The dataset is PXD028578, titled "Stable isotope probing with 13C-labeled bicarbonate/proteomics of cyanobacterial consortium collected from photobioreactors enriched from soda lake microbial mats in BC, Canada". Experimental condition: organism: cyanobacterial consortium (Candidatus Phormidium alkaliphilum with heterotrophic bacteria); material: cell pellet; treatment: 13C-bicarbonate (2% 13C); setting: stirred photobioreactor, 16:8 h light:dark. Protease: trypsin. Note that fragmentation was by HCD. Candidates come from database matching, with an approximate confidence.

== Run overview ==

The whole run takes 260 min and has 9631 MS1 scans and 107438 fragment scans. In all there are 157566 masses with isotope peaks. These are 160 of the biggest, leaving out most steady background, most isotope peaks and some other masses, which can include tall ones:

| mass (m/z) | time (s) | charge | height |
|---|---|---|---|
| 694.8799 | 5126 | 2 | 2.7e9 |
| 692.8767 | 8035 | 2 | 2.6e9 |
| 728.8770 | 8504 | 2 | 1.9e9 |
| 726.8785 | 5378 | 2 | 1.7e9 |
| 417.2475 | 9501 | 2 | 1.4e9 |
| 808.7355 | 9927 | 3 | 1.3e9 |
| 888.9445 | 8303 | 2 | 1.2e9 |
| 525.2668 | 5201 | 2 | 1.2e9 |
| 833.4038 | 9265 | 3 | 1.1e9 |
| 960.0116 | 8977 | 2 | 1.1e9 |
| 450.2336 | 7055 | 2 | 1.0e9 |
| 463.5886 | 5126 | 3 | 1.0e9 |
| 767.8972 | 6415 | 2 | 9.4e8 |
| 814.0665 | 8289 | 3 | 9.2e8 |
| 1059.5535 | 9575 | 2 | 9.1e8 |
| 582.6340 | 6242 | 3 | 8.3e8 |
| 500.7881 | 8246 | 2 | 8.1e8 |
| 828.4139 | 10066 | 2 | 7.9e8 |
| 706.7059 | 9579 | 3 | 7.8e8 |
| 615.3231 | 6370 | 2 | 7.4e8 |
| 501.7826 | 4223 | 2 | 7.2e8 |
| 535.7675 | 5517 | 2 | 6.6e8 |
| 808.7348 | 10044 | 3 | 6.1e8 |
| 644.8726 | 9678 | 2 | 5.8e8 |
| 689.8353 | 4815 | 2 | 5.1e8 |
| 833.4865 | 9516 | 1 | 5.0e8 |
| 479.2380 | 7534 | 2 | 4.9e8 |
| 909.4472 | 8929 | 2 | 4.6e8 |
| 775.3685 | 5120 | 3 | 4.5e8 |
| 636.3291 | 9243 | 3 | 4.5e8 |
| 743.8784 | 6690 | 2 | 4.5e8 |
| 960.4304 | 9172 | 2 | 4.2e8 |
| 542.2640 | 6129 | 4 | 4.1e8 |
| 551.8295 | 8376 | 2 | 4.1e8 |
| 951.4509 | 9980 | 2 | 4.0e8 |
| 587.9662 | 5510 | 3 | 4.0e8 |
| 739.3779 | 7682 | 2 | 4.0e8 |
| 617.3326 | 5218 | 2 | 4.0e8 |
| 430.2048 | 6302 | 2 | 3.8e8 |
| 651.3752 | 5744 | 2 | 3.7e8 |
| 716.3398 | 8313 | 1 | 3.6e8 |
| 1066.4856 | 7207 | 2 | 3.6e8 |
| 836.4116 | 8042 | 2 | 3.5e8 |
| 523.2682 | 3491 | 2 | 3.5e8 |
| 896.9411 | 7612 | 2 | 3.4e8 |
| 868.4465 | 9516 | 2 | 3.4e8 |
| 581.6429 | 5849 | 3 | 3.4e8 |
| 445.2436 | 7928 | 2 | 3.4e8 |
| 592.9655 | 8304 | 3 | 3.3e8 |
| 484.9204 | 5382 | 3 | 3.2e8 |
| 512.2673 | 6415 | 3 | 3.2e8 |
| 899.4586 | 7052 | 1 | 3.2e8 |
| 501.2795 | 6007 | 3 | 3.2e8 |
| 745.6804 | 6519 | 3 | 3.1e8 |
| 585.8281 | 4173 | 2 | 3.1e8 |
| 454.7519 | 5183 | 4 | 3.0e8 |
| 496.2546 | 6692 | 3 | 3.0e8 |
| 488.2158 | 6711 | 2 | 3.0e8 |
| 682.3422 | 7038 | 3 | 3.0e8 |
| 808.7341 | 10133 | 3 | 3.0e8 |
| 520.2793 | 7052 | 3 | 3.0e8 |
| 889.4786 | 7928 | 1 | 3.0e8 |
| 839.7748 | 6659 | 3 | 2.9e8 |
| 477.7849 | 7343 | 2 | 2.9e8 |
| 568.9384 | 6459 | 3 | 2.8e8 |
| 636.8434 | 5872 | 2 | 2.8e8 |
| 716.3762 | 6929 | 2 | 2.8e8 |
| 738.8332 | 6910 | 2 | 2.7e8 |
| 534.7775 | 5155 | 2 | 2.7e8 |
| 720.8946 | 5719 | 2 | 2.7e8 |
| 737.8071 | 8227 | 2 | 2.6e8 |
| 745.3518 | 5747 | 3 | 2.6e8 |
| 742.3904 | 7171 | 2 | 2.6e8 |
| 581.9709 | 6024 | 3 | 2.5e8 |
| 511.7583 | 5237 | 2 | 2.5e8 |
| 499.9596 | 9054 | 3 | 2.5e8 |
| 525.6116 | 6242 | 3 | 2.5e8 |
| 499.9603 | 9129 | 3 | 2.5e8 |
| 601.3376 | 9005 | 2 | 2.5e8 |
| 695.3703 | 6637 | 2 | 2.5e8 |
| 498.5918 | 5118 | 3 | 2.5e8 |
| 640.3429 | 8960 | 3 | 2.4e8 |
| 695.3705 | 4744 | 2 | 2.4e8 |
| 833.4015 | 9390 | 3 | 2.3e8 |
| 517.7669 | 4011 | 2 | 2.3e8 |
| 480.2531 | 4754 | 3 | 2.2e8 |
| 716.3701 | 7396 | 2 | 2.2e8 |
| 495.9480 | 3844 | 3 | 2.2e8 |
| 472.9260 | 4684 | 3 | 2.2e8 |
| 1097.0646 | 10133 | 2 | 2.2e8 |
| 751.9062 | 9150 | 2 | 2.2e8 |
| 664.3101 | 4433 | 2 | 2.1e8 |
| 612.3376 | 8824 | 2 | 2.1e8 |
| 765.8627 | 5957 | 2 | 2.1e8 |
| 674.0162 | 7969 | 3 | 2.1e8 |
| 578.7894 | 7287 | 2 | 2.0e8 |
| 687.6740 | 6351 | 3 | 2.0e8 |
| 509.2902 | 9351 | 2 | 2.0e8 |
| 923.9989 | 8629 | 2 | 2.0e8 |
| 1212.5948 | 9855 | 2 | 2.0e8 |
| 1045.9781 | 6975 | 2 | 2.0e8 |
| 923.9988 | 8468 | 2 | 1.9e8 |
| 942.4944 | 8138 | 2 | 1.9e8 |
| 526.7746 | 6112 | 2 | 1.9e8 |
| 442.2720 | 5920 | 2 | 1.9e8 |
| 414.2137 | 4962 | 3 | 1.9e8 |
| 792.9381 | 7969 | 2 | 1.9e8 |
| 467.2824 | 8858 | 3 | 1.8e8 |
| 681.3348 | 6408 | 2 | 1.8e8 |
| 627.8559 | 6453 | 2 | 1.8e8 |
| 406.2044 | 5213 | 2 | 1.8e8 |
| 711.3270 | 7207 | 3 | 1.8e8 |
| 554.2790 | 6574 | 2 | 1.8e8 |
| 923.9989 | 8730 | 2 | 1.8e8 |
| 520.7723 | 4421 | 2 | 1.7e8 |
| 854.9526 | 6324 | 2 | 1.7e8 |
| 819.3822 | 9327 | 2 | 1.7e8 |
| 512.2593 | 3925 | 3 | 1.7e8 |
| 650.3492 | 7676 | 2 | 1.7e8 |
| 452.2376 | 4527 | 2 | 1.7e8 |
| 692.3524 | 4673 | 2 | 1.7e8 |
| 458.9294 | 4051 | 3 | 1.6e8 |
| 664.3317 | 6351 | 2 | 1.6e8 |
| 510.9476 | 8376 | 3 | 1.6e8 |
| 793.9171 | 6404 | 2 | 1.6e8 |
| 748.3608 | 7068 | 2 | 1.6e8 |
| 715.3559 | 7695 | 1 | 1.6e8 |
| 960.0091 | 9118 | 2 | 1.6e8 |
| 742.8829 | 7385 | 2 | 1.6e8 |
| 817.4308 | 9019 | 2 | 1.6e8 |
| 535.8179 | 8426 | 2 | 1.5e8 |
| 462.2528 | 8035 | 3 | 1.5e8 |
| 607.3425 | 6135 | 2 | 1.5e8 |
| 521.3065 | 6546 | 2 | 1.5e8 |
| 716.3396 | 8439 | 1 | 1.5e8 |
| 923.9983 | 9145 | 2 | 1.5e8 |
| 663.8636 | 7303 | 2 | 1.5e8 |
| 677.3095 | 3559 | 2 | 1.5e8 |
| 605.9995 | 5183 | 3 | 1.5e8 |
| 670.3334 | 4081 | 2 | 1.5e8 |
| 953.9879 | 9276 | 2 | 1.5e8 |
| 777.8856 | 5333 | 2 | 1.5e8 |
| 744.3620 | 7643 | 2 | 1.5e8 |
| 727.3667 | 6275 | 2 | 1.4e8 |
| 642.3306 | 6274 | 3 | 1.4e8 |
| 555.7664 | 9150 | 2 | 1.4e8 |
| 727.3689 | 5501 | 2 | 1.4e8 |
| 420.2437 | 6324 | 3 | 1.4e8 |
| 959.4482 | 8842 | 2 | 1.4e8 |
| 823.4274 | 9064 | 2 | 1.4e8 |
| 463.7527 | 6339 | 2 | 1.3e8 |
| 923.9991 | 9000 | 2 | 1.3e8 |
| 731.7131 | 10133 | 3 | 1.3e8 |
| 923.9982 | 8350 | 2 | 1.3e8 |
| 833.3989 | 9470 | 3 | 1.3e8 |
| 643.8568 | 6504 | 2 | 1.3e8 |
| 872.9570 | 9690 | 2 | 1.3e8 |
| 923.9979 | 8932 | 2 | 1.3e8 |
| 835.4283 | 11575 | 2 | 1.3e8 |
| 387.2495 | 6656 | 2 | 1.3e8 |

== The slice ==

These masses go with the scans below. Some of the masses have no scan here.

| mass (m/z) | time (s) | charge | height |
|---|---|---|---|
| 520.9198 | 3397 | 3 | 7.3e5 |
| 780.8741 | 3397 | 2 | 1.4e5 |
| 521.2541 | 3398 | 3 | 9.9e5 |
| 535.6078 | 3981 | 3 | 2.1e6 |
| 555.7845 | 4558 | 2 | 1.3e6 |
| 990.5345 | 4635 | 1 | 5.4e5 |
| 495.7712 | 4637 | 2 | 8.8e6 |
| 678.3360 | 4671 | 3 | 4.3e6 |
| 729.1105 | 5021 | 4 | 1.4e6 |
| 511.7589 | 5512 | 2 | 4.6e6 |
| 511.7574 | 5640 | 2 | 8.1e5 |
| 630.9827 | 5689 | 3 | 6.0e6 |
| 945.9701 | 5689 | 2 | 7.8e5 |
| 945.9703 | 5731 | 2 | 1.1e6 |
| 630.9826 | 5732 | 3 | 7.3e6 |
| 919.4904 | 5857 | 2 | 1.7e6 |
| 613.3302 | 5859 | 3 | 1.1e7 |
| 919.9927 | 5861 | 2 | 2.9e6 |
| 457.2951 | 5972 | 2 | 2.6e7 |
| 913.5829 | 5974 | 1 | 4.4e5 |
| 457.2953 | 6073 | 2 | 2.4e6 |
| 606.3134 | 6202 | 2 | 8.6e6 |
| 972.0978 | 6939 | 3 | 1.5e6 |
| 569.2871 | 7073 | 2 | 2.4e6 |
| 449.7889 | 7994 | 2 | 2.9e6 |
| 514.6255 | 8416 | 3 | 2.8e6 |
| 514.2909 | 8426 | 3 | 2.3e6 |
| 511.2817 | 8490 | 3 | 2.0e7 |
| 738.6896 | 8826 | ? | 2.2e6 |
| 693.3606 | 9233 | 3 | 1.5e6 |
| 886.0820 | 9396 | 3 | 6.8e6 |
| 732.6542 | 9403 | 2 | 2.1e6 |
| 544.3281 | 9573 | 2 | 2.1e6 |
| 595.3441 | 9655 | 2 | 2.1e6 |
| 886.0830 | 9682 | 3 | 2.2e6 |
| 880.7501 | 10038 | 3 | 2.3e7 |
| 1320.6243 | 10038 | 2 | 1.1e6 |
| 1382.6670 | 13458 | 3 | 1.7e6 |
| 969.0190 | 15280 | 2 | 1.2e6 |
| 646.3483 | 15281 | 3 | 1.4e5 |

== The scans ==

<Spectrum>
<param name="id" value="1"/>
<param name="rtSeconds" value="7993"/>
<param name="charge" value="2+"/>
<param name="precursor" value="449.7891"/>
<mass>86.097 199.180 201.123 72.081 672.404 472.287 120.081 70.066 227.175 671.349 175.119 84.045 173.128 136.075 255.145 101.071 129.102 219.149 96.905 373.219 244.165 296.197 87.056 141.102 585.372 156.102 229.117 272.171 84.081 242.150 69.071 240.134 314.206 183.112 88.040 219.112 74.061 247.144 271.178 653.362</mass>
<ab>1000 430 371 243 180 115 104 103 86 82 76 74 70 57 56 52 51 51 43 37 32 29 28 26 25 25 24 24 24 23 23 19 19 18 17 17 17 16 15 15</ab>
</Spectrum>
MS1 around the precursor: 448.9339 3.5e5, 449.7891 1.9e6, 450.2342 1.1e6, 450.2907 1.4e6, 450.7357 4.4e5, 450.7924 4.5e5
Likeliest peptide: LISISLPR
Confidence: almost certain
Runners-up: none close
Annotated peaks: 175.119 (y1) | 272.171 (y2) | 472.287 (y4) | 585.372 (y5) | 672.404 (y6) | 227.175 (b2) | 314.206 (b3) | 255.145 (y2-NH3) | 296.197 (b3-H2O) | 199.180 (a2) | 173.128 (internal IS-CO) | 183.112 (internal IS-H2O) | 201.123 (internal IS) | 70.066 (immonium P) | 86.097 (immonium L/I)

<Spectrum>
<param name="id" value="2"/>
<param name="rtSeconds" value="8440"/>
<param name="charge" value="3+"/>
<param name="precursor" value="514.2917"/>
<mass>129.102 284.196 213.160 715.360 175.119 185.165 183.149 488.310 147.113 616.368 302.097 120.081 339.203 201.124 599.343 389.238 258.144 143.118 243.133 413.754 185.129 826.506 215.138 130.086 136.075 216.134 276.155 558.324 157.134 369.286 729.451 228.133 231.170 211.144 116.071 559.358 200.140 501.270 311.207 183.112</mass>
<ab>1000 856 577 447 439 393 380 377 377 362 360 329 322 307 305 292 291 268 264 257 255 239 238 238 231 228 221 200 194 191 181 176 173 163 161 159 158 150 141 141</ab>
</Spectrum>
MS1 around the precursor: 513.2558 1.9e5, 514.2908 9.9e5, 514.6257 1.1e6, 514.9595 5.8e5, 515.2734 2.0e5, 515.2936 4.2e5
Likeliest peptide: SKLN[Deamidated]GVDPLQVLEK
Confidence: highly likely
Runners-up: none close
Annotated peaks: 147.113 (y1) | 276.155 (y2) | 389.238 (y3) | 488.310 (y4) | 616.368 (y5) | 729.451 (y6) | 826.506 (y7) | 413.754 (y7++) | 216.134 (b2) | 501.270 (b5) | 715.360 (b7) | 129.102 (y1-H2O) | 130.086 (y1-NH3) | 258.144 (y2-H2O) | 599.343 (y5-NH3) | 311.207 (b3-H2O) | 339.203 (internal PLQ)

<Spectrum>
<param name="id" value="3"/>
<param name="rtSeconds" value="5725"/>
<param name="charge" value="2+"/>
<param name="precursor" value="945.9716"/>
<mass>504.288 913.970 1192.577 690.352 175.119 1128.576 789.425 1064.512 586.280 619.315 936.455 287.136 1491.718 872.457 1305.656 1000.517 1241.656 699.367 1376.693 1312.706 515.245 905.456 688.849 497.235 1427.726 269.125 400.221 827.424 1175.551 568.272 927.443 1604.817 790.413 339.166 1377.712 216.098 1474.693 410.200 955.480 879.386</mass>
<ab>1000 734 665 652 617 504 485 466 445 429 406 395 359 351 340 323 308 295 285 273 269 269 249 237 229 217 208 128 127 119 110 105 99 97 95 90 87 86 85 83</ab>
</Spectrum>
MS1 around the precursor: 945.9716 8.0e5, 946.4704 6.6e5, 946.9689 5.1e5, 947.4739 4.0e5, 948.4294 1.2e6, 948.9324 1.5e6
Likeliest peptide: ASQLDALQQM[Oxidation]VADSNKR
Confidence: almost certain
Runners-up: none close
Annotated peaks: 175.119 (y1) | 504.288 (y4) | 619.315 (y5) | 690.352 (y6) | 789.425 (y7) | 936.455 (y8) | 1064.512 (y9) | 1192.577 (y10) | 1305.656 (y11) | 1376.693 (y12) | 688.849 (y12++) | 1491.718 (y13) | 1604.817 (y14) | 287.136 (b3) | 400.221 (b4) | 515.245 (b5) | 586.280 (b6) | 699.367 (b7) | 827.424 (b8) | 955.480 (b9) | 1474.693 (b14) | 872.457 (y8-CH4SO) | 1000.517 (y9-CH4SO) | 1128.576 (y10-CH4SO) | 1175.551 (y10-NH3) | 1241.656 (y11-CH4SO) | 1427.726 (y13-CH4SO) | 269.125 (b3-H2O) | 497.235 (b5-H2O) | 568.272 (b6-H2O) | 913.970 (parent-CH4SO++) | 216.098 (internal SQ)

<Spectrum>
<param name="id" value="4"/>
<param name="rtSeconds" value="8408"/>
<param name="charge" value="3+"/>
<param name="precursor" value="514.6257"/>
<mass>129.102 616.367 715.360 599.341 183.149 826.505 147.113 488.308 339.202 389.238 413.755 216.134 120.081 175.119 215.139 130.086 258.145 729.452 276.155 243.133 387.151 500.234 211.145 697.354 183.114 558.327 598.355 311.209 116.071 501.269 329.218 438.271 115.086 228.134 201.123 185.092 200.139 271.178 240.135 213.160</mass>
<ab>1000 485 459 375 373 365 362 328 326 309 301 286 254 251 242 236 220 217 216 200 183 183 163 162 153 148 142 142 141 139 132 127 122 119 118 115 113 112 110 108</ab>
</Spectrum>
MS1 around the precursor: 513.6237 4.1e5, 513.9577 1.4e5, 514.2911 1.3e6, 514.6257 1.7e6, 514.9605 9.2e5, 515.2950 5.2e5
Likeliest peptide: SKLN[Deamidated]GVDPLQVLEK isolated at M+1
Confidence: highly likely
Runners-up: none close
Annotated peaks: 147.113 (y1) | 276.155 (y2) | 389.238 (y3) | 488.308 (y4) | 616.367 (y5) | 729.452 (y6) | 826.505 (y7) | 413.755 (y7++) | 216.134 (b2) | 329.218 (b3) | 501.269 (b5) | 715.360 (b7) | 129.102 (y1-H2O) | 130.086 (y1-NH3) | 258.145 (y2-H2O) | 598.355 (y5-H2O) | 599.341 (y5-NH3) | 311.209 (b3-H2O) | 697.354 (b7-H2O) | 183.149 (internal PL-CO) | 200.139 (internal QV-CO) | 211.145 (internal PL) | 213.160 (internal VL) | 215.139 (internal LE-CO) | 228.134 (internal QV) | 243.133 (internal LE) | 339.202 (internal PLQ) | 387.151 (internal N[Deamidated]GVD) | 438.271 (internal PLQV)

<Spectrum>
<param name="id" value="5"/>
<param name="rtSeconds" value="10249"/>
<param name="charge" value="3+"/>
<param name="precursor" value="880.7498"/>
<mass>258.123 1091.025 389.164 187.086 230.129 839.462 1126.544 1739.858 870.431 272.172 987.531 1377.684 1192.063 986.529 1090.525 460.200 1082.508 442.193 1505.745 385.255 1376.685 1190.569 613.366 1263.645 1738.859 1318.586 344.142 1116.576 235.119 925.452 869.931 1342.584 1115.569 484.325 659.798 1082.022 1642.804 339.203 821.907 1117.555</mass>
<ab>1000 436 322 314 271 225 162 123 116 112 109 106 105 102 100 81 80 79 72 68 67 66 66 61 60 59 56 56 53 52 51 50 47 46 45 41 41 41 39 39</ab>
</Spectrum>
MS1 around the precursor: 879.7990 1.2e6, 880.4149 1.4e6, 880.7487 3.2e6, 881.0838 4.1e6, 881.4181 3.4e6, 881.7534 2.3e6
Likeliest peptide: AWMAPTDQPHQ[Deamidated]NFEFPEEVLPR
Confidence: about even
Runners-up: AWMAPTDQPHQN[Deamidated]FEFPEEVLPR (less likely); AWMAPTDQ[Deamidated]PHQNFEFPEEVLPR (less likely)
The site of the modification is ambiguous.
Annotated peaks under the best match: 272.172 (y2) | 385.255 (y3) | 484.325 (y4) | 613.366 (y5) | 839.462 (y7) | 986.529 (y8) | 1115.569 (y9) | 1376.685 (y11) | 1505.745 (y12) | 1642.804 (y13) | 821.907 (y13++) | 1739.858 (y14) | 870.431 (y14++) | 1091.025 (y18++) | 1126.544 (y19++) | 1192.063 (y20++) | 258.123 (b2) | 389.164 (b3) | 460.200 (b4) | 925.452 (y15-H2O++) | 1082.022 (y18-H2O++) | 1082.508 (y18-NH3++) | 442.193 (b4-H2O) | 230.129 (a2) | 235.119 (internal PH) | 987.531 (y8 isotope) | 1116.576 (y9 isotope) | 1377.684 (y11 isotope)

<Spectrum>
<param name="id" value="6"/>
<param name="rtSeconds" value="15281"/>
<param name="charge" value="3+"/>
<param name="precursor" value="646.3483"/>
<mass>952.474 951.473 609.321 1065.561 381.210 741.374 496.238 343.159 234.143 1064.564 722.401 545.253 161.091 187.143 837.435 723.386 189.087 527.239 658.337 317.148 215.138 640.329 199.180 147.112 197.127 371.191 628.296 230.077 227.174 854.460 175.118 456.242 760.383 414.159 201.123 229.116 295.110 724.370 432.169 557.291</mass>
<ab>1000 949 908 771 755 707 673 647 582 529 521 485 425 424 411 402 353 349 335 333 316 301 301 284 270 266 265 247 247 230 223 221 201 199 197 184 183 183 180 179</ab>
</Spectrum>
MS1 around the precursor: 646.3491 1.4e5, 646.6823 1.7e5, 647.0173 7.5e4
Likeliest peptide: TSGDALLTIINDILDFSK isolated at M+1
Confidence: almost certain
Runners-up: none close
Annotated peaks: 147.112 (y1) | 234.143 (y2) | 381.210 (y3) | 496.238 (y4) | 609.321 (y5) | 722.401 (y6) | 837.435 (y7) | 951.473 (y8) | 1064.564 (y9) | 189.087 (b2) | 432.169 (b5) | 545.253 (b6) | 658.337 (b7) | 414.159 (b5-H2O) | 527.239 (b6-H2O) | 741.374 (b8-H2O) | 854.460 (b9-H2O) | 161.091 (a2) | 640.329 (parent-NH3+++) | 187.143 (internal LT-CO) | 197.127 (internal LT-H2O) | 199.180 (internal LL-CO) | 201.123 (internal DI-CO) | 215.138 (internal LT) | 227.174 (internal LL) | 229.116 (internal DI) | 230.077 (internal ND) | 343.159 (internal IND) | 456.242 (internal IIND) | 952.474 (y8 isotope) | 1065.561 (y9 isotope)

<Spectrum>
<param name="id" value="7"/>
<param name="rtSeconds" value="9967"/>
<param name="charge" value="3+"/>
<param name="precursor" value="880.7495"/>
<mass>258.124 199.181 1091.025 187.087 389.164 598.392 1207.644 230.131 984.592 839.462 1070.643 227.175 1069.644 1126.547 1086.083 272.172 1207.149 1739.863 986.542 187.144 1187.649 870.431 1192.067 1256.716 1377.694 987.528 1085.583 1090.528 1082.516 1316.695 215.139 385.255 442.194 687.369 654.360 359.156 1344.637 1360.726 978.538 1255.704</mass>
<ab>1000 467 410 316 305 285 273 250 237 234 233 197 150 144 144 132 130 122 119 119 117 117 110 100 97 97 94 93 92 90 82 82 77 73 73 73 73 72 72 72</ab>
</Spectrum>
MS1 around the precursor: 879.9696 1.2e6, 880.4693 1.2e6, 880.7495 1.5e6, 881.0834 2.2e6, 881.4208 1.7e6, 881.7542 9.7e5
Likeliest peptide: AWMAPTDQPHQN[Deamidated]FEFPEEVLPR
Confidence: more likely than not
Runners-up: AWMAPTDQPHQ[Deamidated]NFEFPEEVLPR (less likely)
The site of the modification is ambiguous.
Annotated peaks under the best match: 272.172 (y2) | 385.255 (y3) | 839.462 (y7) | 986.542 (y8) | 1377.694 (y11) | 1739.863 (y14) | 870.431 (y14++) | 1091.025 (y18++) | 1126.547 (y19++) | 1192.067 (y20++) | 258.124 (b2) | 389.164 (b3) | 1082.516 (y18-NH3++) | 442.194 (b4-H2O) | 230.131 (a2)

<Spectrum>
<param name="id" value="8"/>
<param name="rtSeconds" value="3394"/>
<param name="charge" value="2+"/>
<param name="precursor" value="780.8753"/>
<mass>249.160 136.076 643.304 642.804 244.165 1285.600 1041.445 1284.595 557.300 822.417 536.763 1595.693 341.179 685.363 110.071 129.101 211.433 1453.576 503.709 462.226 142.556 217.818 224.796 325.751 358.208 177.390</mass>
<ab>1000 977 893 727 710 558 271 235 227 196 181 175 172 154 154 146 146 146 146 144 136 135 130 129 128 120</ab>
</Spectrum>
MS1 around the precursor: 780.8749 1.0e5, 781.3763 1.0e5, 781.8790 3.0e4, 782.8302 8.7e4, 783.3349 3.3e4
Likeliest peptide: YLPDSYHQGAANPK
Confidence: almost certain
Runners-up: none close
Annotated peaks: 244.165 (y2) | 358.208 (y3) | 557.300 (y6) | 685.363 (y7) | 822.417 (y8) | 536.763 (y10++) | 1284.595 (y12) | 642.804 (y12++) | 129.101 (y1-H2O) | 341.179 (y3-NH3) | 249.160 (a2) | 110.071 (immonium H) | 136.076 (immonium Y) | 643.304 (y12++ isotope)

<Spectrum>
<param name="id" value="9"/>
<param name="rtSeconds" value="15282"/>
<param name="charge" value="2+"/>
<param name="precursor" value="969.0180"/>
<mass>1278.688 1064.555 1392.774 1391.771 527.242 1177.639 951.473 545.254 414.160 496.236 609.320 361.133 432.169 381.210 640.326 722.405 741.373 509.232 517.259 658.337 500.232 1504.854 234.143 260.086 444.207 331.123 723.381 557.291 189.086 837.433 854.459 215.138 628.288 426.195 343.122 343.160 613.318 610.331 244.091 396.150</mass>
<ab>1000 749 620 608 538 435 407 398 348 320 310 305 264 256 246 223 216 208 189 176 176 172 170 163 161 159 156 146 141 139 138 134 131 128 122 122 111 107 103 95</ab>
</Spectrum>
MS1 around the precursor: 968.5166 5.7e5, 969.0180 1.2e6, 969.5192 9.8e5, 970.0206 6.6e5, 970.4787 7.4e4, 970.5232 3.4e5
Likeliest peptide: TSGDALLTIINDILDFSK isolated at M+1
Confidence: almost certain
Runners-up: none close
Annotated peaks: 234.143 (y2) | 381.210 (y3) | 496.236 (y4) | 609.320 (y5) | 722.405 (y6) | 837.433 (y7) | 951.473 (y8) | 1064.555 (y9) | 1177.639 (y10) | 1278.688 (y11) | 1391.771 (y12) | 1504.854 (y13) | 189.086 (b2) | 361.133 (b4) | 432.169 (b5) | 545.254 (b6) | 658.337 (b7) | 343.122 (b4-H2O) | 414.160 (b5-H2O) | 527.242 (b6-H2O) | 640.326 (b7-H2O) | 741.373 (b8-H2O) | 854.459 (b9-H2O) | 517.259 (a6) | 215.138 (internal LT) | 244.091 (internal GDA) | 260.086 (internal SGD) | 331.123 (internal SGDA) | 343.160 (internal IND) | 1392.774 (y12 isotope)

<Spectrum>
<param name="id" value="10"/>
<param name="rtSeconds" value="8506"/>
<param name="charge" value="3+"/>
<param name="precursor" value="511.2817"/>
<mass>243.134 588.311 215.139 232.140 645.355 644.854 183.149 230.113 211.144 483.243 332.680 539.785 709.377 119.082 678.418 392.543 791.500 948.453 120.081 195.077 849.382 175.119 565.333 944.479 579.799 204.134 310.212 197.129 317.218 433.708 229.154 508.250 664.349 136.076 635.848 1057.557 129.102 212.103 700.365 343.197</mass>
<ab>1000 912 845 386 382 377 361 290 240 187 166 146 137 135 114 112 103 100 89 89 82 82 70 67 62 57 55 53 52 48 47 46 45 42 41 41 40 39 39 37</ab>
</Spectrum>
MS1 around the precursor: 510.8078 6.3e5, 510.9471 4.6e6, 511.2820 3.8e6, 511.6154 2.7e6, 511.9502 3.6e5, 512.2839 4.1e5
Likeliest peptide: no reliable match
Some peaks fit a peptide that may have been co-isolated: TQILTFLGK (2+), giving 204.134 (y2) | 230.113 (b2) | 317.218 (y3) | 343.197 (b3) | 565.333 (y5) | 678.418 (y6) | 791.500 (y7)

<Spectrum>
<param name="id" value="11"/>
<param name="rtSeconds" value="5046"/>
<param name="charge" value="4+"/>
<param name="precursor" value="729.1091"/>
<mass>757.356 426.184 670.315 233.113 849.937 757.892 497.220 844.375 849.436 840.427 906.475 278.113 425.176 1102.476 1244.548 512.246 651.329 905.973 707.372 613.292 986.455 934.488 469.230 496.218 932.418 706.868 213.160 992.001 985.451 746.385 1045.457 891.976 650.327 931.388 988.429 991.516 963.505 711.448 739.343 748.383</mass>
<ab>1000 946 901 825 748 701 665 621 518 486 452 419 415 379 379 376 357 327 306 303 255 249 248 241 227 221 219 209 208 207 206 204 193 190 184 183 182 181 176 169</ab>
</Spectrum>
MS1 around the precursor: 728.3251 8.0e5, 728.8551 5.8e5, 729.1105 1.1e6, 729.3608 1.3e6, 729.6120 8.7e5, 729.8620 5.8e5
Likeliest peptide: RVTEM[Oxidation]IVQRPGETPSLGGGSSSGTSSYR isolated at M+1
Confidence: highly likely
Runners-up: none close
Annotated peaks: 512.246 (y4) | 613.292 (y5) | 670.315 (y6) | 757.356 (y7) | 844.375 (y8) | 988.429 (y10) | 1045.457 (y11) | 1102.476 (y12) | 746.385 (b6) | 706.868 (b12++) | 849.436 (b15++) | 905.973 (b16++) | 934.488 (b17++) | 991.516 (b19++) | 748.383 (b22+++) | 739.343 (y7-H2O) | 840.427 (b15-H2O++) | 213.160 (internal IV) | 707.372 (b12++ isotope) | 849.937 (b15++ isotope) | 906.475 (b16++ isotope)

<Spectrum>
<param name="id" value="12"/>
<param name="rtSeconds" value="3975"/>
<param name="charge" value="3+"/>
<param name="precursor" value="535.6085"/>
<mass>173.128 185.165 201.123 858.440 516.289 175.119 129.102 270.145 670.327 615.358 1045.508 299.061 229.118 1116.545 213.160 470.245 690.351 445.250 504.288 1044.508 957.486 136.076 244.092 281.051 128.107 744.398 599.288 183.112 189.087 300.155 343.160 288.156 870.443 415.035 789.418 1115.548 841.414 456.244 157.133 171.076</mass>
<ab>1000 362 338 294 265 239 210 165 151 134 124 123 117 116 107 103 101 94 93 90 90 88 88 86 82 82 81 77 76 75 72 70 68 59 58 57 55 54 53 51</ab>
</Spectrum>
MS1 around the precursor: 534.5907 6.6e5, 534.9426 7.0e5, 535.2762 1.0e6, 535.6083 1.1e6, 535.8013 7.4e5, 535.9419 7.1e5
Likeliest peptide: TVSTVASSSLAESAHR isolated at M+2
Confidence: almost certain
Runners-up: none close
Annotated peaks: 175.119 (y1) | 470.245 (y4) | 599.288 (y5) | 670.327 (y6) | 870.443 (y8) | 957.486 (y9) | 1044.508 (y10) | 1115.548 (y11) | 201.123 (b2) | 288.156 (b3) | 183.112 (b2-H2O) | 270.145 (b3-H2O) | 173.128 (a2) | 171.076 (internal ST-H2O) | 189.087 (internal ST) | 1045.508 (y10 isotope) | 1116.545 (y11 isotope)

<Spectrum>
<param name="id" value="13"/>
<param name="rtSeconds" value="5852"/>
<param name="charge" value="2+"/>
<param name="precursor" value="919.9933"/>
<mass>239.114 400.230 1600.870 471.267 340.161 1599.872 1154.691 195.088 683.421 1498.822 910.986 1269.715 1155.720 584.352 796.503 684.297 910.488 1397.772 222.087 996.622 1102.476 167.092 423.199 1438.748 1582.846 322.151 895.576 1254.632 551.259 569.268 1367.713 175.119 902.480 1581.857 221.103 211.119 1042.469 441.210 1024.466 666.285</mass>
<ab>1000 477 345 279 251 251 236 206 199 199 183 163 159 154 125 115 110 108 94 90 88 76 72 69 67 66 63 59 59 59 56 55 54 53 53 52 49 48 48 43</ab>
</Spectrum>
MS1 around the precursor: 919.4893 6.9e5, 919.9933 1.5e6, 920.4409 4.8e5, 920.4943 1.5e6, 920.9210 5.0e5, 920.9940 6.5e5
Likeliest peptide: THTTQDGTTVIVLAPAGR isolated at M+1
Confidence: almost certain
Runners-up: none close
Annotated peaks: 175.119 (y1) | 400.230 (y4) | 471.267 (y5) | 584.352 (y6) | 683.421 (y7) | 796.503 (y8) | 895.576 (y9) | 996.622 (y10) | 1154.691 (y12) | 1269.715 (y13) | 1397.772 (y14) | 1498.822 (y15) | 1599.872 (y16) | 239.114 (b2) | 340.161 (b3) | 441.210 (b4) | 569.268 (b5) | 684.297 (b6) | 1254.632 (b12) | 1367.713 (b13) | 1438.748 (b14) | 1581.857 (y16-H2O) | 1582.846 (y16-NH3) | 221.103 (b2-H2O) | 322.151 (b3-H2O) | 423.199 (b4-H2O) | 551.259 (b5-H2O) | 666.285 (b6-H2O) | 1024.466 (b10-H2O) | 211.119 (a2) | 910.488 (parent-H2O++) | 910.986 (parent-NH3++) | 1600.870 (y16 isotope)

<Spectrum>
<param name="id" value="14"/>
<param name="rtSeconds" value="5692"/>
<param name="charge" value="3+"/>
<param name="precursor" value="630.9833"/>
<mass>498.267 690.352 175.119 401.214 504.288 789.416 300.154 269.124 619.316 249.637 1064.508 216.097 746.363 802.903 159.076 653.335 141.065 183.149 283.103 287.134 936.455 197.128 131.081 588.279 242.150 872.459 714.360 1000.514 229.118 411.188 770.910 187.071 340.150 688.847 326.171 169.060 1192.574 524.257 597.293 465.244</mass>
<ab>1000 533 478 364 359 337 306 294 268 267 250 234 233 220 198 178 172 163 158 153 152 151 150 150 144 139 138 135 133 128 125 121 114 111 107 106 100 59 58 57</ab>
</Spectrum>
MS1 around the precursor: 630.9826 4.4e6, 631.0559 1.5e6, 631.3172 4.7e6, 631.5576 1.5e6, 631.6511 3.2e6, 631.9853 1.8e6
Same neutral mass as scan 3, in a different charge state. Recurring here: that scan's y4, y5, y6, y7, y8, y9, y10 and y12++.
Likeliest peptide: ASQLDALQQM[Oxidation]VADSNKR
Confidence: almost certain
Runners-up: none close
Annotated peaks: 175.119 (y1) | 504.288 (y4) | 619.316 (y5) | 690.352 (y6) | 789.416 (y7) | 936.455 (y8) | 1064.508 (y9) | 1192.574 (y10) | 653.335 (y11++) | 688.847 (y12++) | 746.363 (y13++) | 802.903 (y14++) | 159.076 (b2) | 287.134 (b3) | 872.459 (y8-CH4SO) | 1000.514 (y9-CH4SO) | 588.279 (y10-NH3++) | 714.360 (y13-CH4SO++) | 770.910 (y14-CH4SO++) | 141.065 (b2-H2O) | 269.124 (b3-H2O) | 131.081 (a2) | 187.071 (internal DA) | 216.097 (internal SQ) | 229.118 (internal LD) | 242.150 (internal QL) | 300.154 (internal LDA)

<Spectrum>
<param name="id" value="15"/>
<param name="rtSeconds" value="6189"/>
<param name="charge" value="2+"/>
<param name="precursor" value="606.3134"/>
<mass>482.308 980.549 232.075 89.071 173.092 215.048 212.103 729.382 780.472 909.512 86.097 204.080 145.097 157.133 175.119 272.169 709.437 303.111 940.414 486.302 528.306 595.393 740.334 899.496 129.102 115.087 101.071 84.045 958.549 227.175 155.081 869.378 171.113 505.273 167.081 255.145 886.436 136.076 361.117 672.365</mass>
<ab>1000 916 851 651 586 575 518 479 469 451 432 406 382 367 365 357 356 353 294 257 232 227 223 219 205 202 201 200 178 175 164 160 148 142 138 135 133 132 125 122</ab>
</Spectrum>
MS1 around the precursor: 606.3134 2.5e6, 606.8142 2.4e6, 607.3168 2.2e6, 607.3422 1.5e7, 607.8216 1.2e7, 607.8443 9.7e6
Likeliest peptide: AC[Carbamidomethyl]AEANLPLPR
Confidence: almost certain
Runners-up: none close
Annotated peaks: 175.119 (y1) | 272.169 (y2) | 482.308 (y4) | 595.393 (y5) | 709.437 (y6) | 780.472 (y7) | 909.512 (y8) | 980.549 (y9) | 232.075 (b2) | 303.111 (b3) | 255.145 (y2-NH3) | 204.080 (a2) | 361.117 (internal C[Carbamidomethyl]AE) | 84.045 (immonium E-H2O) | 86.097 (immonium L/I)

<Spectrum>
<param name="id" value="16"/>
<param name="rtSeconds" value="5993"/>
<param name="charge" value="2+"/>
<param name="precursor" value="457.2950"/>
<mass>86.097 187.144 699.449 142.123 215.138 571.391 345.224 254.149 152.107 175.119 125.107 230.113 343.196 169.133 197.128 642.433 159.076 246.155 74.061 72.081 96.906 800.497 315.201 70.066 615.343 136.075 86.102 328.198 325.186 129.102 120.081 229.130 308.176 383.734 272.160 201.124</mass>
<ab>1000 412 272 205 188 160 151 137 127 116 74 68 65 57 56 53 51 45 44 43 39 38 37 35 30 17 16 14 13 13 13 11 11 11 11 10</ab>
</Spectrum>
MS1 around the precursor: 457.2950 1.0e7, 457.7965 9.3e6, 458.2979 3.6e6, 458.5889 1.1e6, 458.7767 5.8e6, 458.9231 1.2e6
Likeliest peptide: LTGALIVAR
Confidence: almost certain
Runners-up: none close
Annotated peaks: 175.119 (y1) | 246.155 (y2) | 345.224 (y3) | 571.391 (y5) | 642.433 (y6) | 699.449 (y7) | 800.497 (y8) | 215.138 (b2) | 272.160 (b3) | 343.196 (b4) | 229.130 (y2-NH3) | 328.198 (y3-NH3) | 197.128 (b2-H2O) | 254.149 (b3-H2O) | 325.186 (b4-H2O) | 187.144 (a2) | 315.201 (a4) | 159.076 (internal TG) | 230.113 (internal TGA) | 72.081 (immonium V) | 74.061 (immonium T) | 86.097 (immonium L/I)

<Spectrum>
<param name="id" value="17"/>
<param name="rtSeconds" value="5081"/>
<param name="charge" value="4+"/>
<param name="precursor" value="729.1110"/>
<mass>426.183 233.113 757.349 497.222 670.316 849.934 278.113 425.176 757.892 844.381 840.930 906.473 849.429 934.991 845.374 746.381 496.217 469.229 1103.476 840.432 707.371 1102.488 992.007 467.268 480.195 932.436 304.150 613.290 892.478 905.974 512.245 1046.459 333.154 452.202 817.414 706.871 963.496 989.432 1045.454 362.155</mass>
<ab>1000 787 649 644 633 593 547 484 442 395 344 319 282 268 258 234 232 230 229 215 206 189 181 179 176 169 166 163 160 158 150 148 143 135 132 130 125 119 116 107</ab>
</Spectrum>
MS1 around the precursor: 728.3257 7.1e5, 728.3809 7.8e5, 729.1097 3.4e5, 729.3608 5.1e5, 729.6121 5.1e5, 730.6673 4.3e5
Likeliest peptide: RVTEM[Oxidation]IVQ[Deamidated]RPGETPSLGGGSSSGTSSYR
Confidence: about even
Runners-up: RVTEM[Oxidation]IVQRPGETPSLGGGSSSGTSSYR isolated at M+1 (less likely)
Deamidation and a 13C precursor both add about 1 Da.
Annotated peaks under the best match: 512.245 (y4) | 613.290 (y5) | 670.316 (y6) | 757.349 (y7) | 844.381 (y8) | 1045.454 (y11) | 1102.488 (y12) | 746.381 (b6) | 707.371 (b12++) | 757.892 (b13++) | 849.934 (b15++) | 906.473 (b16++) | 934.991 (b17++) | 963.496 (b18++) | 992.007 (b19++) | 840.930 (b15-H2O++) | 1046.459 (y11 isotope)

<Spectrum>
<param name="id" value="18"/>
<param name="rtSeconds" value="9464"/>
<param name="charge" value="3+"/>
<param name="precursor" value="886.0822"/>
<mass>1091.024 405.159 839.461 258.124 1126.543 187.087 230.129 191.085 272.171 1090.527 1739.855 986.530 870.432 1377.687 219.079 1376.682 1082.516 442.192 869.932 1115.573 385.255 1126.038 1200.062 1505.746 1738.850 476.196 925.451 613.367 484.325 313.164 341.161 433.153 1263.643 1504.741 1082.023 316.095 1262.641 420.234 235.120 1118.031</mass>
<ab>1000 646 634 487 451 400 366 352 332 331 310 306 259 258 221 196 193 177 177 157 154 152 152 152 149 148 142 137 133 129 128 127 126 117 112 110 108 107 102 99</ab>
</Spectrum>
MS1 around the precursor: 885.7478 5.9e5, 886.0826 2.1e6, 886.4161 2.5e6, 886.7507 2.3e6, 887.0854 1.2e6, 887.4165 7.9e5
Likeliest peptide: AWM[Oxidation]APTDQPHQNFEFPEEVLPR isolated at M+1
Confidence: highly likely
Runners-up: none close
Annotated peaks: 272.171 (y2) | 385.255 (y3) | 484.325 (y4) | 613.367 (y5) | 839.461 (y7) | 420.234 (y7++) | 986.530 (y8) | 1115.573 (y9) | 1262.641 (y10) | 1376.682 (y11) | 1504.741 (y12) | 1738.850 (y14) | 869.932 (y14++) | 1090.527 (y18++) | 1126.038 (y19++) | 258.124 (b2) | 405.159 (b3) | 476.196 (b4) | 925.451 (y15-NH3++) | 341.161 (b3-CH4SO) | 230.129 (a2) | 191.085 (internal M[Oxidation]A-CO) | 219.079 (internal M[Oxidation]A) | 235.120 (internal PH) | 442.192 (internal PTDQ) | 870.432 (y14++ isotope) | 1091.024 (y18++ isotope) | 1126.543 (y19++ isotope) | 1263.643 (y10 isotope) | 1377.687 (y11 isotope) | 1505.746 (y12 isotope) | 1739.855 (y14 isotope)

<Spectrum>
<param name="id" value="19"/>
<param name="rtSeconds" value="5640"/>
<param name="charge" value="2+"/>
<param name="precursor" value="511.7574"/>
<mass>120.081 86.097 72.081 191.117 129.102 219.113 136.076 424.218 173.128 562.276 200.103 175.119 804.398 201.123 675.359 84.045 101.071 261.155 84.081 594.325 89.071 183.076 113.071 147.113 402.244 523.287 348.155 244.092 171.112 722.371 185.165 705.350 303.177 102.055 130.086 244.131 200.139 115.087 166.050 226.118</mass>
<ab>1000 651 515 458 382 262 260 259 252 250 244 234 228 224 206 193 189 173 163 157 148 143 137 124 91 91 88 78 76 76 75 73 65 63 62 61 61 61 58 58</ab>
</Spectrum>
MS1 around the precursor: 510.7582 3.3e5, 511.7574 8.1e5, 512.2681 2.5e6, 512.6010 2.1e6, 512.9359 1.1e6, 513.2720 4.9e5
Likeliest peptide: FAELC[Carbamidomethyl]VQR
Confidence: almost certain
Runners-up: none close
Annotated peaks: 175.119 (y1) | 303.177 (y2) | 402.244 (y3) | 562.276 (y4) | 675.359 (y5) | 804.398 (y6) | 219.113 (b2) | 348.155 (b3) | 191.117 (a2) | 72.081 (immonium V) | 84.045 (immonium E-H2O) | 86.097 (immonium L/I) | 101.071 (immonium Q) | 102.055 (immonium E) | 120.081 (immonium F)

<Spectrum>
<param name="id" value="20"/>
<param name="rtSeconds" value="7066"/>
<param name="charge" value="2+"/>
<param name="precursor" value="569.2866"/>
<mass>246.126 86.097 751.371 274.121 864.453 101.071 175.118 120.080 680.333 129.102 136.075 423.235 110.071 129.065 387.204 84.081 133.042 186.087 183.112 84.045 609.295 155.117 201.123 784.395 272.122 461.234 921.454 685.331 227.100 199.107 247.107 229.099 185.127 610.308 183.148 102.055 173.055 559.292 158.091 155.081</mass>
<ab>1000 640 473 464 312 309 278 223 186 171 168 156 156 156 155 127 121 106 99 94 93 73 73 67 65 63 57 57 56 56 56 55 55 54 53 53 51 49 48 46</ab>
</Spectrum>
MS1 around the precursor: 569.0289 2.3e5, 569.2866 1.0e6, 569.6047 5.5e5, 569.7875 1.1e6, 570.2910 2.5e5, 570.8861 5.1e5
Likeliest peptide: C[Carbamidomethyl]LIAAADTFR
Confidence: highly likely
Runners-up: none close
Annotated peaks: 175.118 (y1) | 423.235 (y3) | 609.295 (y5) | 680.333 (y6) | 751.371 (y7) | 864.453 (y8) | 274.121 (b2) | 387.204 (b3) | 158.091 (y1-NH3) | 133.042 (a1) | 246.126 (a2) | 185.127 (internal IA) | 86.097 (immonium L/I) | 120.080 (immonium F)

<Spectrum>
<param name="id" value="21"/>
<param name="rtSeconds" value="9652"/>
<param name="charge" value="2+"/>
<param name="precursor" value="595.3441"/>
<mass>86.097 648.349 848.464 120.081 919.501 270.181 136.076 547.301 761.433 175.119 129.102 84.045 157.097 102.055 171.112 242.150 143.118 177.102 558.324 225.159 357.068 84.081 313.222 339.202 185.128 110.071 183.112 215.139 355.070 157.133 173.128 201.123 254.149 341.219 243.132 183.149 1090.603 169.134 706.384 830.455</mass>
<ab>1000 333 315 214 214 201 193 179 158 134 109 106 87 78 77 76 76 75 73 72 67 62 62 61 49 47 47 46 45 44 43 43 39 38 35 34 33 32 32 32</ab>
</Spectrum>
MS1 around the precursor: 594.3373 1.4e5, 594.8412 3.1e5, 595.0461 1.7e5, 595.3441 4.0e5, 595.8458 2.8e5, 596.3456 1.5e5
Likeliest peptide: VGLASLTGALMR isolated at M+1
Confidence: almost certain
Runners-up: none close
Annotated peaks: 175.119 (y1) | 547.301 (y5) | 648.349 (y6) | 761.433 (y7) | 848.464 (y8) | 919.501 (y9) | 157.097 (b2) | 270.181 (b3) | 341.219 (b4) | 830.455 (y8-H2O) | 129.102 (a2) | 313.222 (a4) | 143.118 (internal GL-CO) | 157.133 (internal LA-CO) | 171.112 (internal GL) | 173.128 (internal SL-CO) | 183.112 (internal SL-H2O) | 185.128 (internal LA) | 201.123 (internal SL) | 215.139 (internal LT) | 242.150 (internal GLA) | 86.097 (immonium L/I)

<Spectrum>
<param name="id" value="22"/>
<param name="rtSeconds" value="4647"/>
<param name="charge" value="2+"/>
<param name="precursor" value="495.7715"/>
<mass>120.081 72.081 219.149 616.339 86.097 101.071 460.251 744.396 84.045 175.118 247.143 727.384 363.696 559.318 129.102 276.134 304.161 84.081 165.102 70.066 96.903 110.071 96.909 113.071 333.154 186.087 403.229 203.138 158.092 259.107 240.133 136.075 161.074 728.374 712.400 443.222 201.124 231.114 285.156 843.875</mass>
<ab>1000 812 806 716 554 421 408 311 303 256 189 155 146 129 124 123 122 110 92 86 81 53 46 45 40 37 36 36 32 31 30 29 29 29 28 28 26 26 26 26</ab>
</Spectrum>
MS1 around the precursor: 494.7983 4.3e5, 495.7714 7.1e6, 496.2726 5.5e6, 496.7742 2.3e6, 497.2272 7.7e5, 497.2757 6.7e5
Likeliest peptide: VFQGVGVER
Confidence: almost certain
Runners-up: none close
Annotated peaks: 175.118 (y1) | 304.161 (y2) | 403.229 (y3) | 460.251 (y4) | 559.318 (y5) | 616.339 (y6) | 744.396 (y7) | 247.143 (b2) | 158.092 (y1-NH3) | 443.222 (y4-NH3) | 363.696 (y7-H2O++) | 219.149 (a2) | 186.087 (internal QG) | 276.134 (internal FQ) | 285.156 (internal QGV) | 333.154 (internal FQG) | 72.081 (immonium V) | 84.045 (immonium E-H2O) | 101.071 (immonium Q) | 120.081 (immonium F)

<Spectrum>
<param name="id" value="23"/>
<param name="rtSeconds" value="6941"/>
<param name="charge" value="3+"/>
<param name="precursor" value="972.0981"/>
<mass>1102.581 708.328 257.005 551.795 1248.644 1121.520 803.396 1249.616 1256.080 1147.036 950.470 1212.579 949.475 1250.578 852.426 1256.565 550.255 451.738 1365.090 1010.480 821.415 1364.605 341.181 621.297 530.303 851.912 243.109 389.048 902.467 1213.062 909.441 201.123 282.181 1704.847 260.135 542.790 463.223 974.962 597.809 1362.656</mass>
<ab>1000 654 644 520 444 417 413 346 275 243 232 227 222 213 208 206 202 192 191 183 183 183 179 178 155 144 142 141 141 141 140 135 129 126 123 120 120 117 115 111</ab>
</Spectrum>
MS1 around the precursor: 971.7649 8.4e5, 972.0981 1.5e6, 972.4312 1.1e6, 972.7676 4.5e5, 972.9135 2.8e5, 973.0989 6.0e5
Likeliest peptide: NAGC[Carbamidomethyl]SMC[Carbamidomethyl]LAMNPDKLEGDQISASSSNR isolated at M+1
Confidence: almost certain
Runners-up: none close
Annotated peaks: 463.223 (y4) | 550.255 (y5) | 621.297 (y6) | 708.328 (y7) | 821.415 (y8) | 949.475 (y9) | 1121.520 (y11) | 1250.578 (y12) | 852.426 (y16++) | 909.441 (y17++) | 974.962 (y18++) | 1010.480 (y19++) | 1147.036 (y21++) | 1212.579 (y22++) | 1256.080 (y23++) | 1364.605 (y25++) | 243.109 (b3) | 803.396 (y8-H2O) | 201.123 (internal IS) | 341.181 (internal PDK)

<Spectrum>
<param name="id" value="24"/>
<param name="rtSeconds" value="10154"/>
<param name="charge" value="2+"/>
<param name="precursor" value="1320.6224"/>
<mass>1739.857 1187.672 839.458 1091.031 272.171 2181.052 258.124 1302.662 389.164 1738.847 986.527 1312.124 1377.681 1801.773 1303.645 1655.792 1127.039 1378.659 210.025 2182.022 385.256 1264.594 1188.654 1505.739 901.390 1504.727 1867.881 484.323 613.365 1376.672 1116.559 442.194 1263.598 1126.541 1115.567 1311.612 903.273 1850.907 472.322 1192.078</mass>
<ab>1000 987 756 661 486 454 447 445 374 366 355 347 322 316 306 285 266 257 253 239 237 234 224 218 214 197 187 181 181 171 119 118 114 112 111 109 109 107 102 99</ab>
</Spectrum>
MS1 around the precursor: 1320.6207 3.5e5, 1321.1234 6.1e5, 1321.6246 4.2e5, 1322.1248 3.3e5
Likeliest peptide: AWMAPTDQPHQ[Deamidated]NFEFPEEVLPR
Confidence: about even
Runners-up: AWMAPTDQPHQN[Deamidated]FEFPEEVLPR (less likely)
The site of the modification is ambiguous.
Annotated peaks under the best match: 272.171 (y2) | 385.256 (y3) | 484.323 (y4) | 613.365 (y5) | 839.458 (y7) | 986.527 (y8) | 1115.567 (y9) | 1376.672 (y11) | 1505.739 (y12) | 1739.857 (y14) | 1867.881 (y15) | 2181.052 (y18) | 1091.031 (y18++) | 1126.541 (y19++) | 1192.078 (y20++) | 258.124 (b2) | 389.164 (b3) | 901.390 (b8) | 1801.773 (b15) | 1850.907 (y15-NH3) | 442.194 (b4-H2O) | 1311.612 (parent-H2O++) | 1312.124 (parent-NH3++) | 1127.039 (y19++ isotope)

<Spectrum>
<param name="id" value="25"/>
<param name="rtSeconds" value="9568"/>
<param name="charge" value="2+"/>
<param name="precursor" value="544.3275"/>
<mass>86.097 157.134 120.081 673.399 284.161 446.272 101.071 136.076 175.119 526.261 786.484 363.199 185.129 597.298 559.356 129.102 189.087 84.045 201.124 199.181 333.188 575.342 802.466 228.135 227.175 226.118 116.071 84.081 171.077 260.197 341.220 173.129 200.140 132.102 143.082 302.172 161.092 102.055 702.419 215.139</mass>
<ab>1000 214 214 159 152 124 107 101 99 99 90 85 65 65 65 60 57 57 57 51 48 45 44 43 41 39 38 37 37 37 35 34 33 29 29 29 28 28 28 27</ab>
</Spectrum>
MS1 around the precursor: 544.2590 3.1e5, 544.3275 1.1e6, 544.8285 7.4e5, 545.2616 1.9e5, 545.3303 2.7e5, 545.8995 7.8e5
Likeliest peptide: STLLNIITGR
Confidence: almost certain
Runners-up: none close
Annotated peaks: 175.119 (y1) | 333.188 (y3) | 446.272 (y4) | 559.356 (y5) | 673.399 (y6) | 786.484 (y7) | 189.087 (b2) | 302.172 (b3) | 171.077 (b2-H2O) | 284.161 (b3-H2O) | 161.092 (a2) | 199.181 (internal LL-CO) | 200.140 (internal LN-CO) | 215.139 (internal TL) | 227.175 (internal LL) | 228.135 (internal LN) | 341.220 (internal LLN) | 86.097 (immonium L/I)

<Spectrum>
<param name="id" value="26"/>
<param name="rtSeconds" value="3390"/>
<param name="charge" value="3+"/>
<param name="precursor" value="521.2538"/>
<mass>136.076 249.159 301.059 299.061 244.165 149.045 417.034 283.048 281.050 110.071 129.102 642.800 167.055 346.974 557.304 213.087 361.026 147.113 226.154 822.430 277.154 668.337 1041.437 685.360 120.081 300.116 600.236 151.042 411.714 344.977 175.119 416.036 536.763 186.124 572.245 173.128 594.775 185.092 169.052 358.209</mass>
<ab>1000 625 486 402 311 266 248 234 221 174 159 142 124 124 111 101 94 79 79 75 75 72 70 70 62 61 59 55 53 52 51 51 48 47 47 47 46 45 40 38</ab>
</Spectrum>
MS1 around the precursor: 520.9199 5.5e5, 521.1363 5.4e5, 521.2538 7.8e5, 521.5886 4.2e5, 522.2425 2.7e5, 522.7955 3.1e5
Likeliest peptide: YLPDSYHQGAANPK isolated at M+1
Confidence: almost certain
Runners-up: none close
Annotated peaks: 147.113 (y1) | 244.165 (y2) | 358.209 (y3) | 557.304 (y6) | 685.360 (y7) | 822.430 (y8) | 411.714 (y8++) | 536.763 (y10++) | 642.800 (y12++) | 277.154 (b2) | 129.102 (y1-H2O) | 226.154 (y2-H2O) | 668.337 (y7-NH3) | 249.159 (a2) | 185.092 (internal PD-CO) | 213.087 (internal PD) | 300.116 (internal PDS) | 110.071 (immonium H) | 136.076 (immonium Y)

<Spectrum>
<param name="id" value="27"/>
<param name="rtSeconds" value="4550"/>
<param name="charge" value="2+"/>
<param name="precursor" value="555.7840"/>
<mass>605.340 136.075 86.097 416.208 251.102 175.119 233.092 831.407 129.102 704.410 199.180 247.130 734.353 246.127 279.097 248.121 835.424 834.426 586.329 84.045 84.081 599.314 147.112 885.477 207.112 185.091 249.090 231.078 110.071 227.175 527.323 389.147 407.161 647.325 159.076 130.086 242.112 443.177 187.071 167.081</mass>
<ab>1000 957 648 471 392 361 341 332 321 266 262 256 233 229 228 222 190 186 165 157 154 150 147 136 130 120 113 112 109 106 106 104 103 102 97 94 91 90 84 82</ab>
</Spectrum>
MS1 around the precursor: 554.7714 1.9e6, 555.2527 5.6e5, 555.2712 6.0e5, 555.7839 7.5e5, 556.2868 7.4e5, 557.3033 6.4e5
Likeliest peptide: TGTM[Oxidation]VPYAVR
Confidence: highly likely
Runners-up: none close
Annotated peaks: 175.119 (y1) | 605.340 (y5) | 704.410 (y6) | 159.076 (b2) | 407.161 (b4) | 242.112 (b3-H2O) | 389.147 (b4-H2O) | 136.075 (immonium Y)

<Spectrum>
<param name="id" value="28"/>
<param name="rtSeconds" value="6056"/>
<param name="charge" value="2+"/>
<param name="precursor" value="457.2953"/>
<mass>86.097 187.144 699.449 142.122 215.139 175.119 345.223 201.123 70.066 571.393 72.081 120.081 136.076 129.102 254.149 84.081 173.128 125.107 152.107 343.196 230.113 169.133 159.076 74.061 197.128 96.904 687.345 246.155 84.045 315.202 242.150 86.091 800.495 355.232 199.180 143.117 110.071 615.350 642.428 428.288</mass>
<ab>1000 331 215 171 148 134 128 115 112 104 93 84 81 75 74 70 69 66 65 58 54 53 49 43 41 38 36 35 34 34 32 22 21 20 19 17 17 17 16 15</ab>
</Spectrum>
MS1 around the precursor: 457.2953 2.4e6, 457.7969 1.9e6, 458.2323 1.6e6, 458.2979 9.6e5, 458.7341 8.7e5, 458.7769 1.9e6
The same precursor as scan 16. The peaks in common include that scan's b4, y1, y2, y3, y5, y6, y7 and y8.
Likeliest peptide: LTGALIVAR
Confidence: almost certain
Runners-up: none close
Annotated peaks: 175.119 (y1) | 246.155 (y2) | 345.223 (y3) | 571.393 (y5) | 642.428 (y6) | 699.449 (y7) | 800.495 (y8) | 215.139 (b2) | 343.196 (b4) | 197.128 (b2-H2O) | 254.149 (b3-H2O) | 187.144 (a2) | 315.202 (a4) | 159.076 (internal TG) | 230.113 (internal TGA) | 242.150 (internal GAL) | 355.232 (internal GALI) | 72.081 (immonium V) | 74.061 (immonium T) | 86.097 (immonium L/I)

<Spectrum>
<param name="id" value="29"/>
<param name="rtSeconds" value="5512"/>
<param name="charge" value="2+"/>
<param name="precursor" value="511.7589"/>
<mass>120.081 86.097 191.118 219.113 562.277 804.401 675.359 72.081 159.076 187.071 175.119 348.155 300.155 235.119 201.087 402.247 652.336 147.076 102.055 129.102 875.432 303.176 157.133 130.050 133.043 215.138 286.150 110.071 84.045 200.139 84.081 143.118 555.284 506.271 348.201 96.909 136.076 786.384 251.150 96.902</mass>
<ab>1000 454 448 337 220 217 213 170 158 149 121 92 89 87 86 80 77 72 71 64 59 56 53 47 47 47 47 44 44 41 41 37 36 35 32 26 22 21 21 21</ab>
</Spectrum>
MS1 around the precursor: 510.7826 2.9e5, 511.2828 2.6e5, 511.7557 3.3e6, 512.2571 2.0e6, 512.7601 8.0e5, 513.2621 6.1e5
The same precursor as scan 19, but 2 min earlier. The peaks in common include scan 19's b2, b3, y1, y2, y3, y4, y5 and y6.
Likeliest peptide: FAELC[Carbamidomethyl]VQR
Confidence: almost certain
Runners-up: none close
Annotated peaks: 175.119 (y1) | 303.176 (y2) | 402.247 (y3) | 562.277 (y4) | 675.359 (y5) | 804.401 (y6) | 875.432 (y7) | 219.113 (b2) | 348.155 (b3) | 286.150 (y2-NH3) | 786.384 (y6-H2O) | 191.118 (a2) | 201.087 (internal AE) | 72.081 (immonium V) | 84.045 (immonium E-H2O) | 86.097 (immonium L/I) | 102.055 (immonium E) | 120.081 (immonium F) | 133.043 (immonium C(cam))

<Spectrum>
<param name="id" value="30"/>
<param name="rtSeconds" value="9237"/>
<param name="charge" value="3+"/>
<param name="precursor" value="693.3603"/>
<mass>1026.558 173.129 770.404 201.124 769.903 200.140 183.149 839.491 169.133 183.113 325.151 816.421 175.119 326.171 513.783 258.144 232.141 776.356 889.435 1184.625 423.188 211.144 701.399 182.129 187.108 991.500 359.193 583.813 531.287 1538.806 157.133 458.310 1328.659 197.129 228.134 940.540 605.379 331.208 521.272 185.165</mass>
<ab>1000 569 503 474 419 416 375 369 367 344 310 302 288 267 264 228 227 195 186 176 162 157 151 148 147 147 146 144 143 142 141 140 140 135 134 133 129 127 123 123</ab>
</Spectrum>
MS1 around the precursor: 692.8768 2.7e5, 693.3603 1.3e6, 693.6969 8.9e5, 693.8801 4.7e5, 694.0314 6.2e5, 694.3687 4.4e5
Likeliest peptide: HVPNPIEFGVVITDEQQR
Confidence: about even
Runners-up: none close
Annotated peaks: 175.119 (y1) | 776.356 (y6) | 889.435 (y7) | 991.500 (b9)

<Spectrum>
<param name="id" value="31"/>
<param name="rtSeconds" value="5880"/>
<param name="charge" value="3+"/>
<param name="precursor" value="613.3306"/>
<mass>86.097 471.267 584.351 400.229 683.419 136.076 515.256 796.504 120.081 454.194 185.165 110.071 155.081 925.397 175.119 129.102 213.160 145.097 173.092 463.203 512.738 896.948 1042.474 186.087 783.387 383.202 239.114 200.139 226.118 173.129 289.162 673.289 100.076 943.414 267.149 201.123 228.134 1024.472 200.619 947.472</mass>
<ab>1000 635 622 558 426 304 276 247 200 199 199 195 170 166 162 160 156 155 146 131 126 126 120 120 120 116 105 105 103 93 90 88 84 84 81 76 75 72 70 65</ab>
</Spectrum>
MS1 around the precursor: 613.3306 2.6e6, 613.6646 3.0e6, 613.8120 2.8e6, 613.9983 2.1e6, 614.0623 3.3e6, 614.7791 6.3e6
Likeliest peptide: THTTQDGTTVIVLAPAGR
Confidence: highly likely
Runners-up: none close
Annotated peaks: 175.119 (y1) | 400.229 (y4) | 200.619 (y4++) | 471.267 (y5) | 584.351 (y6) | 683.419 (y7) | 796.504 (y8) | 239.114 (b2) | 943.414 (b9) | 1042.474 (b10) | 383.202 (y4-NH3) | 925.397 (b9-H2O) | 463.203 (b9-H2O++) | 1024.472 (b10-H2O) | 512.738 (b10-H2O++) | 173.129 (internal TV-CO) | 185.165 (internal VI-CO) | 201.123 (internal TV) | 213.160 (internal VI) | 226.118 (internal PAG) | 86.097 (immonium L/I) | 110.071 (immonium H)

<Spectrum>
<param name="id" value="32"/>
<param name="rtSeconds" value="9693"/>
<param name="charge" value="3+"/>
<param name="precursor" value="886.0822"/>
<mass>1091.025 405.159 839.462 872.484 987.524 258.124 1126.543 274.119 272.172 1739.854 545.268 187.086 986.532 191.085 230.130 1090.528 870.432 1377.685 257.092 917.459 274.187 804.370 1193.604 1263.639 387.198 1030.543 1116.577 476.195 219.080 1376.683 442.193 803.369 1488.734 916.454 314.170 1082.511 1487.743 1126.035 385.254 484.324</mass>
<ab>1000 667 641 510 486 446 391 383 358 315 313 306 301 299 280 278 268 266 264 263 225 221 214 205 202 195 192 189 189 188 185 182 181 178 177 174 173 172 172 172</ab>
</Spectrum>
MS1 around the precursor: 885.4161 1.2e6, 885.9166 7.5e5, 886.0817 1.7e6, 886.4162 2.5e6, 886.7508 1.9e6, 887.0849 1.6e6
Likeliest peptide: AWM[Oxidation]APTDQPHQN[Deamidated]FEFPEEVLPR
Confidence: less likely
Runners-up: AWM[Oxidation]APTDQPHQNFEFPEEVLPR isolated at M+1 (less likely); AWM[Oxidation]APTDQPHQ[Deamidated]NFEFPEEVLPR (less likely)
Annotated peaks under the best match: 272.172 (y2) | 385.254 (y3) | 484.324 (y4) | 839.462 (y7) | 986.532 (y8) | 1377.685 (y11) | 1739.854 (y14) | 870.432 (y14++) | 1091.025 (y18++) | 1126.543 (y19++) | 258.124 (b2) | 405.159 (b3) | 476.195 (b4) | 1487.743 (y12-H2O) | 1082.511 (y18-NH3++) | 230.130 (a2) | 191.085 (internal M[Oxidation]A-CO) | 219.080 (internal M[Oxidation]A) | 442.193 (internal PTDQ) | 1488.734 (y12-H2O isotope)

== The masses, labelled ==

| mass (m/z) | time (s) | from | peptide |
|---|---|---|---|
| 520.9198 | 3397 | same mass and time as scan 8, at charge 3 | YLPDSYHQGAANPK |
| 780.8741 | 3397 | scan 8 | YLPDSYHQGAANPK |
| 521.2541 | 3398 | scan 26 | YLPDSYHQGAANPK isolated at M+1 |
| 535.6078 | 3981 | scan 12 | TVSTVASSSLAESAHR isolated at M+2 |
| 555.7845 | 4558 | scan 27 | TGTM[Oxidation]VPYAVR |
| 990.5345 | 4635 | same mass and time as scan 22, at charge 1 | VFQGVGVER |
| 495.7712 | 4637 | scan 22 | VFQGVGVER |
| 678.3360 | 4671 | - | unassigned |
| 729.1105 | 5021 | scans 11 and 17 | RVTEM[Oxidation]IVQRPGETPSLGGGSSSGTSSYR isolated at M+1 |
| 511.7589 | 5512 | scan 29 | FAELC[Carbamidomethyl]VQR |
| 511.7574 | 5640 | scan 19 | FAELC[Carbamidomethyl]VQR |
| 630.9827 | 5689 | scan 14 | ASQLDALQQM[Oxidation]VADSNKR |
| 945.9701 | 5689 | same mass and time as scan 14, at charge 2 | ASQLDALQQM[Oxidation]VADSNKR |
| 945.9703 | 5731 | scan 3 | ASQLDALQQM[Oxidation]VADSNKR |
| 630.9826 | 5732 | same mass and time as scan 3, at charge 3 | ASQLDALQQM[Oxidation]VADSNKR |
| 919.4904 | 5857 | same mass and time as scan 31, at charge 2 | THTTQDGTTVIVLAPAGR |
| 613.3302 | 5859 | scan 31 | THTTQDGTTVIVLAPAGR |
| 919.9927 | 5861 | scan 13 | THTTQDGTTVIVLAPAGR isolated at M+1 |
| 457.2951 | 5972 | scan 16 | LTGALIVAR |
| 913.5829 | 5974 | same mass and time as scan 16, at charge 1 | LTGALIVAR |
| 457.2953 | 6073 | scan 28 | LTGALIVAR |
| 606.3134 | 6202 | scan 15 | AC[Carbamidomethyl]AEANLPLPR |
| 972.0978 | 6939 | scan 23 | NAGC[Carbamidomethyl]SMC[Carbamidomethyl]LAMNPDKLEGDQISASSSNR isolated at M+1 |
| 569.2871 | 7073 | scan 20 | C[Carbamidomethyl]LIAAADTFR |
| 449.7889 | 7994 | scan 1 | LISISLPR |
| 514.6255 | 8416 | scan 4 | SKLN[Deamidated]GVDPLQVLEK isolated at M+1 |
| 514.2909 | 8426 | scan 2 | SKLN[Deamidated]GVDPLQVLEK |
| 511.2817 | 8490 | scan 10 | unassigned |
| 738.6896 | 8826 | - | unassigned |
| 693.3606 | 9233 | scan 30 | HVPNPIEFGVVITDEQQR (uncertain) |
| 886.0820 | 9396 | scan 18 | AWM[Oxidation]APTDQPHQNFEFPEEVLPR isolated at M+1 |
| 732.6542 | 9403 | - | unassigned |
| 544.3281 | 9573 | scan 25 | STLLNIITGR |
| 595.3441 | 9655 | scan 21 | VGLASLTGALMR isolated at M+1 |
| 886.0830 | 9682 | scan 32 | AWM[Oxidation]APTDQPHQN[Deamidated]FEFPEEVLPR (only a guess) |
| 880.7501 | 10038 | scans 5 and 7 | AWMAPTDQPHQN[Deamidated]FEFPEEVLPR (site uncertain) |
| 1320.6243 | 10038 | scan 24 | AWMAPTDQPHQ[Deamidated]NFEFPEEVLPR (only a guess) |
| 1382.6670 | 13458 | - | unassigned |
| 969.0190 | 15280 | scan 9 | TSGDALLTIINDILDFSK isolated at M+1 |
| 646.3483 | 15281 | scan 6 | TSGDALLTIINDILDFSK isolated at M+1 |